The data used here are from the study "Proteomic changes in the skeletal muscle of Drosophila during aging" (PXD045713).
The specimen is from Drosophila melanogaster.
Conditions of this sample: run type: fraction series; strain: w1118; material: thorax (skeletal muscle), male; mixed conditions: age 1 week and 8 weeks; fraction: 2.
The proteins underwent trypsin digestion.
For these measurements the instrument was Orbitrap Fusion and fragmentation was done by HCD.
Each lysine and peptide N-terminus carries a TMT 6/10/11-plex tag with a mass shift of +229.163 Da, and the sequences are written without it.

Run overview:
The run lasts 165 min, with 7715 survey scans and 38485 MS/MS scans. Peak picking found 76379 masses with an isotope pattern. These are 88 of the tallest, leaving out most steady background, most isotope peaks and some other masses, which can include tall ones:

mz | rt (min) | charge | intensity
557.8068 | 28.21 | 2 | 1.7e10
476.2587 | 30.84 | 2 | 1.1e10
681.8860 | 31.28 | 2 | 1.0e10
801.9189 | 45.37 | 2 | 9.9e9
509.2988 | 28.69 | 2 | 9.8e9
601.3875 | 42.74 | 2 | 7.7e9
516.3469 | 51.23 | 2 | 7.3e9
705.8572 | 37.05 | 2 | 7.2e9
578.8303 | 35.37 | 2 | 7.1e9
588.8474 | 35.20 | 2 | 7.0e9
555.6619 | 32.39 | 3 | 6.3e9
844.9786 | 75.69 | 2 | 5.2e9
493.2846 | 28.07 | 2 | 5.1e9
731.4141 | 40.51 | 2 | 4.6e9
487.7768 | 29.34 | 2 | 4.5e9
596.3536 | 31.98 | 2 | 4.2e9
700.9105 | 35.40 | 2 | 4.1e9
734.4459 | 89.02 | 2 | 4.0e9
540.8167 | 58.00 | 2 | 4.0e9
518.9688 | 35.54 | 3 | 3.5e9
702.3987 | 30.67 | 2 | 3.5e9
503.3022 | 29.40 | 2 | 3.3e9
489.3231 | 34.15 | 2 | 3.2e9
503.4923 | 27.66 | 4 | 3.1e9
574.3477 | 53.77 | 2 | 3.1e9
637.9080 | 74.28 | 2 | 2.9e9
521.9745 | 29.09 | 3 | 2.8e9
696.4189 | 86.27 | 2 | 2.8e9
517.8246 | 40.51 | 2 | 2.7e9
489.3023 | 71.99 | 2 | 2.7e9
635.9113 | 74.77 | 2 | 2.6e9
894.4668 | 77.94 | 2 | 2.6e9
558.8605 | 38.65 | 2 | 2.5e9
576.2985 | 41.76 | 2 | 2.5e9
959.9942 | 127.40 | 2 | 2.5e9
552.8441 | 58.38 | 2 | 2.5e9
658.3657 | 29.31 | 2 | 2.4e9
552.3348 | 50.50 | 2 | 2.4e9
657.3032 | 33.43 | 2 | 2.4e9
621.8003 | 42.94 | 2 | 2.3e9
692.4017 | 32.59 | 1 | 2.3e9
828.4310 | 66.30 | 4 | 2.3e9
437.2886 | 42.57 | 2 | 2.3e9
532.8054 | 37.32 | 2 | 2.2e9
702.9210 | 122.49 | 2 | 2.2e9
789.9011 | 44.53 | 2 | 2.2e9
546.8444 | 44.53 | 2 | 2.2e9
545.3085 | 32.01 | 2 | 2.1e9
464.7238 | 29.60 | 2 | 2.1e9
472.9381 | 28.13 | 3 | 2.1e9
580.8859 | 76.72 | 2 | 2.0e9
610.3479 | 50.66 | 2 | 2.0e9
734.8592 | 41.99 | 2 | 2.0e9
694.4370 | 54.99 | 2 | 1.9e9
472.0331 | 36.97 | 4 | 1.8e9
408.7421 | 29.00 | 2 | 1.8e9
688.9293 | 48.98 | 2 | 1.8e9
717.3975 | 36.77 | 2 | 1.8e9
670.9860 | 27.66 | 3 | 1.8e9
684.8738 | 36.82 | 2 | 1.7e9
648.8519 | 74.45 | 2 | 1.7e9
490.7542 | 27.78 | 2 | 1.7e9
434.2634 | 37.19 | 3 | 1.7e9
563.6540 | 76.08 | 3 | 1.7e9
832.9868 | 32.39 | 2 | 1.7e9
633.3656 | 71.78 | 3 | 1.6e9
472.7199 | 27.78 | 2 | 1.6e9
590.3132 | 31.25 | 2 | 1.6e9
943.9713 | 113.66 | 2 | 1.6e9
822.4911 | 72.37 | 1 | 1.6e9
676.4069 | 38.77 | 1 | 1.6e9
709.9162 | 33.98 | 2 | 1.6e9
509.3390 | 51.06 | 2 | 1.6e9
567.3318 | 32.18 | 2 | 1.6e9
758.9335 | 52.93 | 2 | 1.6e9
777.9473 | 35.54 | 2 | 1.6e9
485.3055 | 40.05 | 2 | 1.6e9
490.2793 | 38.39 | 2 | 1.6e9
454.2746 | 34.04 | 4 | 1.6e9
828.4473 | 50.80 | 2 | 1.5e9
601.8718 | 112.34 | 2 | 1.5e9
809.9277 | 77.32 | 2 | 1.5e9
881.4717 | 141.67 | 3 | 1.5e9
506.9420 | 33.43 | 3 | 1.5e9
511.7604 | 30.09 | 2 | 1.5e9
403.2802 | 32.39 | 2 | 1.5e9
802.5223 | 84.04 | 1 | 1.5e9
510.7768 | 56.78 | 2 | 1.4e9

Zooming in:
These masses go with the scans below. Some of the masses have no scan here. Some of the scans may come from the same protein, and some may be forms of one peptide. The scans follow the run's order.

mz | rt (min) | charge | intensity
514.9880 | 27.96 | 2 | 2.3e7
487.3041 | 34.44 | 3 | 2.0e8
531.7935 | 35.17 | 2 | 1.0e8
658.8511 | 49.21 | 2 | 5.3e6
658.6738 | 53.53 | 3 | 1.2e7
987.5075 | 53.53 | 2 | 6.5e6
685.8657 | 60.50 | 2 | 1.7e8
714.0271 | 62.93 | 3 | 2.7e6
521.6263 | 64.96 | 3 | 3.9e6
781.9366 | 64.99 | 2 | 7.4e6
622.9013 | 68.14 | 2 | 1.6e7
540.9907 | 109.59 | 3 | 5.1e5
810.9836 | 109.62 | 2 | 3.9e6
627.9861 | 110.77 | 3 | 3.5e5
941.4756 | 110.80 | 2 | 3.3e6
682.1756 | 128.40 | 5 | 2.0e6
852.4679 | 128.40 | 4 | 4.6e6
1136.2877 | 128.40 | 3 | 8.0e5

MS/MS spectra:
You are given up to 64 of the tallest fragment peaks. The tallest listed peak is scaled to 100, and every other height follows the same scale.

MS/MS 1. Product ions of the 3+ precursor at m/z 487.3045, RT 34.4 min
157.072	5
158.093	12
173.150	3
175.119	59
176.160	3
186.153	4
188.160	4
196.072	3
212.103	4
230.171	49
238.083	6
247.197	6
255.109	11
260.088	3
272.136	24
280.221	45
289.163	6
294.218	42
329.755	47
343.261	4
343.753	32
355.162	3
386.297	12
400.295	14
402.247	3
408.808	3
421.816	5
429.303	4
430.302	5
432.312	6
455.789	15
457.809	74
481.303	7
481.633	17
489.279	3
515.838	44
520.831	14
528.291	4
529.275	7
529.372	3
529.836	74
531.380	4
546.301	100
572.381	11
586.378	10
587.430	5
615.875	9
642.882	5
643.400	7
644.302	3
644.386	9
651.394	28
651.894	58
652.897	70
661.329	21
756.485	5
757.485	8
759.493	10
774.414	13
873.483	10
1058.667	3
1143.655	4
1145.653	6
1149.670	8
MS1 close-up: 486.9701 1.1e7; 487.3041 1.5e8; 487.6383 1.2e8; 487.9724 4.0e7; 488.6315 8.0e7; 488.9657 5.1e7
Matched peaks: 158.093 y1-17, 175.119 y1, 230.171 whole tag, 272.136 y2-17, 289.163 y2, 294.218 b1(2+), 402.247 y3, 481.303 p-18(3+), 481.633 p-17(3+), 520.831 b5-18(2+), 529.836 b5(2+), 586.378 b6(2+), 587.430 b1, 873.483 y7, 1058.667 b5
Putative IDs:
#1 KTEQLLNR - 0.65

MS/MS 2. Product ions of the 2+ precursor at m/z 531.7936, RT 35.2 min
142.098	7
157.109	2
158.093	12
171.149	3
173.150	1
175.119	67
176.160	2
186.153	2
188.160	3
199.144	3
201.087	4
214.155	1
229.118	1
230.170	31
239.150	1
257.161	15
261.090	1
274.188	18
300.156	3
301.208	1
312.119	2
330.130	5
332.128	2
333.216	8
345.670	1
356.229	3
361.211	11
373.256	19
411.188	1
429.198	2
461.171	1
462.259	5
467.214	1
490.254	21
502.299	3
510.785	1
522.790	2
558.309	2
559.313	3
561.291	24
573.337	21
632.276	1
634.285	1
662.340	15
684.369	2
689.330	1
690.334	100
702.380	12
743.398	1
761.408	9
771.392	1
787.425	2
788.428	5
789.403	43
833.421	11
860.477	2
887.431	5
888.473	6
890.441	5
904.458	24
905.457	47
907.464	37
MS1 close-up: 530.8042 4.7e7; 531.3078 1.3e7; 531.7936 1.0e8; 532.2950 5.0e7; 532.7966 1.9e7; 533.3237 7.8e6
Matched peaks: 157.109 y1-18, 158.093 y1-17, 171.149 int VV-28, 175.119 y1, 199.144 int VV, 201.087 int EA, 229.118 int EV, 230.170 whole tag, 257.161 y2-17, 274.188 y2, 300.156 int AEV, 312.119 int EAE-18, 330.130 int EAE, 333.216 a1, 356.229 y3-17, 361.211 b1, 373.256 y3, 429.198 int EAEV, 462.259 a2, 490.254 b2, 502.299 y4, 522.790 p-18(2+), 561.291 b3, 573.337 y5, 662.340 a4, 684.369 y6-18, 690.334 b4, 702.380 y6, 761.408 a5, 771.392 b5-18, 789.403 b5, 860.477 a6, 888.473 b6
Putative IDs:
#1 MEAEVVR - 0.99

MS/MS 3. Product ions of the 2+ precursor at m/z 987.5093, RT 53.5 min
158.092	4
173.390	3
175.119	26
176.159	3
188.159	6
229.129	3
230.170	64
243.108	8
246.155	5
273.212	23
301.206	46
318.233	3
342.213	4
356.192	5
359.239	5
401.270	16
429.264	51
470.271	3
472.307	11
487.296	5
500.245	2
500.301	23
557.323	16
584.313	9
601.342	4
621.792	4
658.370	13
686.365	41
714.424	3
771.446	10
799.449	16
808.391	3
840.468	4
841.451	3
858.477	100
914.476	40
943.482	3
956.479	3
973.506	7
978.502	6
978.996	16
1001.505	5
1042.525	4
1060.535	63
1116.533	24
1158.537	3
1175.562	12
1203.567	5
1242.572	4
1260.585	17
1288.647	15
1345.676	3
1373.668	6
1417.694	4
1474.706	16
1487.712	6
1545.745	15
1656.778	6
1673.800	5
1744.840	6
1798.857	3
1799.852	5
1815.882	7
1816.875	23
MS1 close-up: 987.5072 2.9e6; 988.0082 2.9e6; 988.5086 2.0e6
Matched peaks: 158.092 y1-17, 175.119 y1, 229.129 y2-17, 230.170 whole tag, 243.108 int NQ, 246.155 y2, 273.212 a1, 301.206 b1, 342.213 y3-17, 356.192 int LNQ, 359.239 y3, 401.270 a2, 429.264 b2, 470.271 y4-17, 472.307 a3, 487.296 y4, 500.301 b3, 557.323 b4, 584.313 y5-17, 601.342 y5, 658.370 a5, 686.365 b5, 714.424 y6, 771.446 y7, 799.449 b6, 840.468 y8-18, 841.451 y8-17, 858.477 y8, 914.476 b7, 956.479 y9-17, 973.506 y9, 978.502 p-18(2+), 978.996 p-17(2+), 1001.505 b8, 1042.525 y10-18, 1060.535 y10, 1116.533 b9, 1158.537 y11-17, 1175.562 y11, 1203.567 b10, 1242.572 b11-18, 1260.585 b11, 1288.647 y12, 1345.676 a12, 1373.668 b12, 1417.694 y13, 1474.706 y14, 1487.712 b13, 1545.745 y15, 1656.778 y16-17, 1673.800 y16
Putative IDs:
#1 AQAGELDSDSGLNQLAR - 0.99

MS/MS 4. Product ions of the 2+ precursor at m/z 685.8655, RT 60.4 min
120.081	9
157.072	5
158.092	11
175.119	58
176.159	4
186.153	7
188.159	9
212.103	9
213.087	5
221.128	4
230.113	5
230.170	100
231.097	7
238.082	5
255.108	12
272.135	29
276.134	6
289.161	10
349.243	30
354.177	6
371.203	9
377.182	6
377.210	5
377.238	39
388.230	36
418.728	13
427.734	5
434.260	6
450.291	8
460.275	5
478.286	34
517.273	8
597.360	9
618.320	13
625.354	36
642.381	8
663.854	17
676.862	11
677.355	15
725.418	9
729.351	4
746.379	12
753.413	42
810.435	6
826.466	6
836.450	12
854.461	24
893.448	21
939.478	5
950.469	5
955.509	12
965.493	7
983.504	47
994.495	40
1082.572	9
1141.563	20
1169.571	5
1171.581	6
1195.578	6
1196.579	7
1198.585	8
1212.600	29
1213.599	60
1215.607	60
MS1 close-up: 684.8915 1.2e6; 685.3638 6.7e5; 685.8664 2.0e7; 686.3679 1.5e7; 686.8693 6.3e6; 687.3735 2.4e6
Matched peaks: 120.081 immonium F, 158.092 y1-17, 175.119 y1, 212.103 int QT-18, 213.087 int TE-18, 230.113 int QT, 230.170 whole tag, 231.097 int TE, 272.135 y2-17, 276.134 int FQ, 289.161 y2, 349.243 a1, 371.203 y3-17, 377.182 int TFQ, 377.238 b1, 388.230 y3, 450.291 a2, 460.275 b2-18, 478.286 b2, 517.273 y4, 597.360 a3, 618.320 y5, 625.354 b3, 676.862 p-18(2+), 677.355 p-17(2+), 725.418 a4, 729.351 y6-17, 746.379 y6, 753.413 b4, 826.466 a5, 836.450 b5-18, 854.461 b5, 893.448 y7, 955.509 a6, 965.493 b6-18, 983.504 b6, 994.495 y8, 1082.572 b7
Putative IDs:
#1 FTFQTEVNR - 0.99

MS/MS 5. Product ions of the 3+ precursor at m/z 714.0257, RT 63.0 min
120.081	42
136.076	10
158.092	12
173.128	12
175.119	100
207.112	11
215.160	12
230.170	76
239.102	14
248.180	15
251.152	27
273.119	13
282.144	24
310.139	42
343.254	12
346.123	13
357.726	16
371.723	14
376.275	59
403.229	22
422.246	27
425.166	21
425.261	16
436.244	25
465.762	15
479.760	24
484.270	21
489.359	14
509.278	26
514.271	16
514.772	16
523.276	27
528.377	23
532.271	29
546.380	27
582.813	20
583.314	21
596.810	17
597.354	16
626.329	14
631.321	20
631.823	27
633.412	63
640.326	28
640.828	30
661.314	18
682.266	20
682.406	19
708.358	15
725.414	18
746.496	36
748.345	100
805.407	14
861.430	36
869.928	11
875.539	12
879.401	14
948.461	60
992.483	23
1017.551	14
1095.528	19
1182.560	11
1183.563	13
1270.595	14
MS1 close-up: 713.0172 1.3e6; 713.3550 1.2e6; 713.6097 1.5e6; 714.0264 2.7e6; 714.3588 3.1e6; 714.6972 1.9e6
Matched peaks: 120.081 immonium F, 158.092 y1-17, 175.119 y1, 230.170 whole tag, 251.152 b2(2+), 273.119 y2-17, 346.123 int SEE, 371.723 b4(2+), 403.229 y3, 436.244 b5(2+), 479.760 b6(2+), 484.270 b2-17, 523.276 b7(2+), 532.271 y4, 596.810 b8(2+), 597.354 b3-17, 631.321 b9-18(2+), 631.823 b9-18(2+)+i, 640.326 b9(2+), 640.828 b9(2+)+i, 661.314 y5, 708.358 p-17(3+), 725.414 b4-17, 748.345 y6, 861.430 y7, 948.461 y8, 1095.528 y9, 1182.560 y10, 1183.563 y10+i
Putative IDs:
#1 RDLQESSFSISEELDR - 0.99

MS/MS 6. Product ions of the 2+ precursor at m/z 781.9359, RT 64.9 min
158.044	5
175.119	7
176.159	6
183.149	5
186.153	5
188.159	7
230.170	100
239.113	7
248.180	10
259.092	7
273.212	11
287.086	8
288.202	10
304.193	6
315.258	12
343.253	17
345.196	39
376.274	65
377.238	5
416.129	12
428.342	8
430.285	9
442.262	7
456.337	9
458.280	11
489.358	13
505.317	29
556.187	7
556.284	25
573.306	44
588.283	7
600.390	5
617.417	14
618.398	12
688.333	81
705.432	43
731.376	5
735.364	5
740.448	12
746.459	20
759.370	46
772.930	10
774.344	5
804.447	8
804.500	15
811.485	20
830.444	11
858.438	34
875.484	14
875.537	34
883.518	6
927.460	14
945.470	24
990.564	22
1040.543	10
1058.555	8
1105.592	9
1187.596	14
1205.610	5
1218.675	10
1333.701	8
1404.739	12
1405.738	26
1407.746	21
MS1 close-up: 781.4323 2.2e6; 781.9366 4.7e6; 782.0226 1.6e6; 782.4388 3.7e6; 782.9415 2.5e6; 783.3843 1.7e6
Matched peaks: 230.170 whole tag, 345.196 b1, 376.274 y1, 430.285 a2, 458.280 b2, 505.317 y2, 573.306 b3, 600.390 y3-18, 618.398 y3, 688.333 b4, 705.432 y4, 731.376 a5, 759.370 b5, 772.930 p-18(2+), 804.500 y5, 830.444 a6, 858.438 b6, 875.537 y6, 927.460 b7-18, 945.470 b7, 990.564 y7, 1040.543 b8-18, 1058.555 b8, 1105.592 y8, 1187.596 b9, 1218.675 y9
Putative IDs:
#1 DLDDAVSIEK - 0.99
Probable second peptide in the scan: IIM[+15.9949]SGGAPLSADTHEQIK [z=3] - 456.337 b2, 489.358 y2, 617.417 y3, 746.459 y4, 804.447 b6, 875.484 b7, 883.518 y5

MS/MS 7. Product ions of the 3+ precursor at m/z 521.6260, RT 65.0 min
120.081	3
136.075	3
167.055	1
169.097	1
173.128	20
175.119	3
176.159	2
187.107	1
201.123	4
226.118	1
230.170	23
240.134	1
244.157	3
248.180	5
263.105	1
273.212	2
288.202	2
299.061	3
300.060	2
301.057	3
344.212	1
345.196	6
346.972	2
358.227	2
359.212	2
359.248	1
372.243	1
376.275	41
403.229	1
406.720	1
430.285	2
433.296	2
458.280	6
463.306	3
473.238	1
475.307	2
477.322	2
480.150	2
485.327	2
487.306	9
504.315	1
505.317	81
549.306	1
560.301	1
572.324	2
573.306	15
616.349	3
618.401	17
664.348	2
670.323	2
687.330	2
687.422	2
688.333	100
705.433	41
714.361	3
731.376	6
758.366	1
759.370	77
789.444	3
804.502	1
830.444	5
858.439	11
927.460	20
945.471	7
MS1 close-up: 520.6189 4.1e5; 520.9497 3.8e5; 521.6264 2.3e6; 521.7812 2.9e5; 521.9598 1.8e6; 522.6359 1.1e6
The same neutral mass as scan 6, at another charge and at about the same time. The peaks in common include that scan's b5, b6, b7, y1, y2, y3, y4 and y5.
Matched peaks: 169.097 int VS-18, 173.128 int SI-28, 187.107 int VS, 201.123 int SI, 230.170 whole tag, 244.157 y2-18(2+), 344.212 y4-18(2+), 345.196 b1, 359.248 y1-17, 376.275 y1, 430.285 a2, 458.280 b2, 487.306 y2-18, 505.317 y2, 573.306 b3, 618.401 y3, 670.323 b4-18, 687.422 y4-18, 688.333 b4, 705.433 y4, 731.376 a5, 759.370 b5, 804.502 y5, 830.444 a6, 858.439 b6, 927.460 b7-18, 945.471 b7
Putative IDs:
#1 DLDDAVSIEK - 0.99

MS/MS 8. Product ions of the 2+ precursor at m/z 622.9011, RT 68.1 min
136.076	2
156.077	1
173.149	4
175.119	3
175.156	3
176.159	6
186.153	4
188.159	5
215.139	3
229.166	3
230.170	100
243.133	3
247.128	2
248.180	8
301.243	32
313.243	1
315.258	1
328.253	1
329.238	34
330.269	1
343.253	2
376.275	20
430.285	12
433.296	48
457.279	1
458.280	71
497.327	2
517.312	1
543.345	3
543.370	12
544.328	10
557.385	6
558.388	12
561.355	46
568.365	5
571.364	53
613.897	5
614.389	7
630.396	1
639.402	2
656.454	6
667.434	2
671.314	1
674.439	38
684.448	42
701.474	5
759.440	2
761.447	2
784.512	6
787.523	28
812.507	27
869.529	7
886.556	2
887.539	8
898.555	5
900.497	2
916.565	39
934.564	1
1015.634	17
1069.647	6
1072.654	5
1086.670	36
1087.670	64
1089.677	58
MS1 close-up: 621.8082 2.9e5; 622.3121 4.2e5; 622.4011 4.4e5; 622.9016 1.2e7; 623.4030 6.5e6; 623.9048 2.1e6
Matched peaks: 215.139 int EL-28, 230.170 whole tag, 243.133 int EL, 301.243 a1, 329.238 b1, 376.275 y1, 430.285 a2, 433.296 y2, 458.280 b2, 543.345 y3-18, 543.370 a3, 544.328 y3-17, 561.355 y3, 571.364 b3, 613.897 p-18(2+), 614.389 p-17(2+), 656.454 a4, 674.439 y4, 684.448 b4, 784.512 a5, 787.523 y5, 812.507 b5, 869.529 b6, 898.555 y6-18, 916.565 y6
Putative IDs:
#1 VELLQGK - 0.99

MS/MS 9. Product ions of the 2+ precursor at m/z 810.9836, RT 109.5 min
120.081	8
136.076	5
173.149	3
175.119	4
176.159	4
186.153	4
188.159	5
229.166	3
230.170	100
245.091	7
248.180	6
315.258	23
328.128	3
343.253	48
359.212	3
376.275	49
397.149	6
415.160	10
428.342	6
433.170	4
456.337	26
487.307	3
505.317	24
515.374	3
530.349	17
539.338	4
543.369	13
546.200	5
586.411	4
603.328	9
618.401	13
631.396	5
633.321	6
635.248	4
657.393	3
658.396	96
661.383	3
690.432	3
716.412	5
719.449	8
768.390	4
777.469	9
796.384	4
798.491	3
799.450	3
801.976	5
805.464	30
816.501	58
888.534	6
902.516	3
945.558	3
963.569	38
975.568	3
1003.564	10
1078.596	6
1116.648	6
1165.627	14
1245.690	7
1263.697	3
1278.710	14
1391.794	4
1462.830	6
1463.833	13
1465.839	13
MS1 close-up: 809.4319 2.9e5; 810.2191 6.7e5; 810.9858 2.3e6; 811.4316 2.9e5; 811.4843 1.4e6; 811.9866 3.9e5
Matched peaks: 120.081 immonium F, 230.170 whole tag, 315.258 a1, 343.253 b1, 376.275 y1, 428.342 a2, 456.337 b2, 487.307 y2-18, 505.317 y2, 515.374 a3, 543.369 b3, 618.401 y3, 658.396 b4, 719.449 y4, 777.469 a5, 798.491 y5-18, 801.976 p-18(2+), 805.464 b5, 816.501 y5, 902.516 b6, 945.558 y6-18, 963.569 y6, 975.568 a7, 1003.564 b7, 1078.596 y7, 1116.648 b8, 1165.627 y8, 1245.690 b9, 1278.710 y9
Putative IDs:
#1 LLSDFPTIEK - 0.99

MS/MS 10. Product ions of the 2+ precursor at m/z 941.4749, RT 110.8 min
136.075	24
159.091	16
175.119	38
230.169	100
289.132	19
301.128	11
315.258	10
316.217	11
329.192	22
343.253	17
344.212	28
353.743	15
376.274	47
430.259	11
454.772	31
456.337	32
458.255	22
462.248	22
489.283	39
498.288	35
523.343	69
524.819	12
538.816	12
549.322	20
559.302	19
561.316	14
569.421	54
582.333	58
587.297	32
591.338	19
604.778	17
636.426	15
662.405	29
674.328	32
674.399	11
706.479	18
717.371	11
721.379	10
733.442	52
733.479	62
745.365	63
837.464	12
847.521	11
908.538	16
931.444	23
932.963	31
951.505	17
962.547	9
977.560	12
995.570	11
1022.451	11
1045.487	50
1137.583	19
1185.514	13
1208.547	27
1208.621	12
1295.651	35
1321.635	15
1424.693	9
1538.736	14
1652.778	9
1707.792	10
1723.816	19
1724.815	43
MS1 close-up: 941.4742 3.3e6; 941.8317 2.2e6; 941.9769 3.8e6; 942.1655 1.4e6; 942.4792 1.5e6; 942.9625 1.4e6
Matched peaks: 136.075 immonium Y, 159.091 immonium W, 175.119 y1, 230.169 whole tag, 289.132 y2-17, 316.217 a1, 344.212 b1, 430.259 a2, 458.255 b2, 462.248 y4, 559.302 a3, 561.316 y5, 587.297 b3, 674.328 b4, 674.399 y6, 717.371 a5, 745.365 b5, 837.464 y7, 931.444 b6, 932.963 p-17(2+), 951.505 y8, 1045.487 b7, 1137.583 y9, 1208.547 b8, 1208.621 y10, 1295.651 y11, 1321.635 b9, 1424.693 y12, 1538.736 y13
Putative IDs:
#1 NNESAWNYLVGVMR - 0.99

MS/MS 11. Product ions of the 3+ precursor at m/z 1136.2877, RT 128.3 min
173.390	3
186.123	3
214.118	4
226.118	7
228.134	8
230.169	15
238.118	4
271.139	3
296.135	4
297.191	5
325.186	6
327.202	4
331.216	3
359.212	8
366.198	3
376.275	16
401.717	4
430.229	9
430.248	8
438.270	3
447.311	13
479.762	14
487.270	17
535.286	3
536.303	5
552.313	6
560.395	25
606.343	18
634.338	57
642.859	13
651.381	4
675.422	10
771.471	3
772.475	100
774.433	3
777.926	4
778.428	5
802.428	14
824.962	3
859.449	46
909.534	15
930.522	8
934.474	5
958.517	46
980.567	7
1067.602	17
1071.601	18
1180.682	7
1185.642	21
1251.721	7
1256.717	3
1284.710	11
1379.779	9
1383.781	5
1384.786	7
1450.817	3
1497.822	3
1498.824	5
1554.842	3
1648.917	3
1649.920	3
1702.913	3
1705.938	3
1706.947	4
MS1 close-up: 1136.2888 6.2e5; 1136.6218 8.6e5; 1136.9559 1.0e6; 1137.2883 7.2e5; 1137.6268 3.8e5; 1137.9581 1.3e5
Matched peaks: 186.123 int NV-28, 214.118 int NV, 226.118 int PAG, 228.134 int IN, 230.169 whole tag, 271.139 int VNG, 296.135 int SAH, 325.186 int PAGV, 327.202 int VIN, 331.216 a1, 359.212 b1, 376.275 y1, 430.248 b2, 438.270 int PAGVI, 447.311 y2, 487.270 b3, 552.313 int PAGVIN, 560.395 y3, 606.343 a4, 634.338 b4, 675.422 y4, 772.475 y5, 774.433 a6, 802.428 b6, 824.962 y15(2+), 859.449 b7, 909.534 y6, 930.522 a8, 958.517 b8, 980.567 y7, 1067.602 y8, 1071.601 b9, 1180.682 y9, 1185.642 b10, 1251.721 y10, 1256.717 a11, 1284.710 b11, 1379.779 y12, 1383.781 b12, 1384.786 b12+i, 1450.817 y13, 1497.822 b13, 1498.824 b13+i, 1554.842 b14, 1648.917 y15, 1649.920 y15+i, 1705.938 y16, 1706.947 y16+i
Putative IDs:
#1 EAGFPAGVINVVNGFGPTAGAAISAHPDIAK - 0.99

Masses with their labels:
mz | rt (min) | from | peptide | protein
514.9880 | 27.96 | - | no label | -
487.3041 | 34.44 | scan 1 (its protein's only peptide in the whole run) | KTEQLLNR (uncertain) | Gucy2d, if the peptide is right (rests on one peptide)
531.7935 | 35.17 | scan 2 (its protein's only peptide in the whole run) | MEAEVVR | Sply (rests on one peptide)
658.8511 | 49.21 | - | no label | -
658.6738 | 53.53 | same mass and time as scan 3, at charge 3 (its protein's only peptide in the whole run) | AQAGELDSDSGLNQLAR | Swip-1 (rests on one peptide)
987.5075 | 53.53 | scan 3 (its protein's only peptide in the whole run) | AQAGELDSDSGLNQLAR | Swip-1 (rests on one peptide)
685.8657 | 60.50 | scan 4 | FTFQTEVNR | Gp93
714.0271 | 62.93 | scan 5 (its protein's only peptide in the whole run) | RDLQESSFSISEELDR | CRMP (rests on one peptide)
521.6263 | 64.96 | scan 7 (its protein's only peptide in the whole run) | DLDDAVSIEK | RE03681p (Q6AWL1) (rests on one peptide)
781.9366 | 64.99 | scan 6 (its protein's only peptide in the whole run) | DLDDAVSIEK | RE03681p (Q6AWL1) (rests on one peptide)
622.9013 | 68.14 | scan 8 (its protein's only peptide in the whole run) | VELLQGK | Vps33B (rests on one peptide)
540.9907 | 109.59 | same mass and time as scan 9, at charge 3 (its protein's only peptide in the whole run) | LLSDFPTIEK | Uncharacterized protein, isoform B (A8JV07) (rests on one peptide)
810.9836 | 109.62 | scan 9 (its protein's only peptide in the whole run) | LLSDFPTIEK | Uncharacterized protein, isoform B (A8JV07) (rests on one peptide)
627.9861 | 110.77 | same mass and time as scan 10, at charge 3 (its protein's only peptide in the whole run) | NNESAWNYLVGVMR | Fnta (rests on one peptide)
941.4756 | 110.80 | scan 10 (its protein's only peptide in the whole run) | NNESAWNYLVGVMR | Fnta (rests on one peptide)
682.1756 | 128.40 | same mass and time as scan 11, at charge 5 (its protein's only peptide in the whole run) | EAGFPAGVINVVNGFGPTAGAAISAHPDIAK | Uncharacterized protein, isoform B (A0A0B4K6I6) (rests on one peptide)
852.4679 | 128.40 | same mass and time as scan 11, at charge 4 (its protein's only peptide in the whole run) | EAGFPAGVINVVNGFGPTAGAAISAHPDIAK | Uncharacterized protein, isoform B (A0A0B4K6I6) (rests on one peptide)
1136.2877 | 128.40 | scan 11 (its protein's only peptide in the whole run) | EAGFPAGVINVVNGFGPTAGAAISAHPDIAK | Uncharacterized protein, isoform B (A0A0B4K6I6) (rests on one peptide)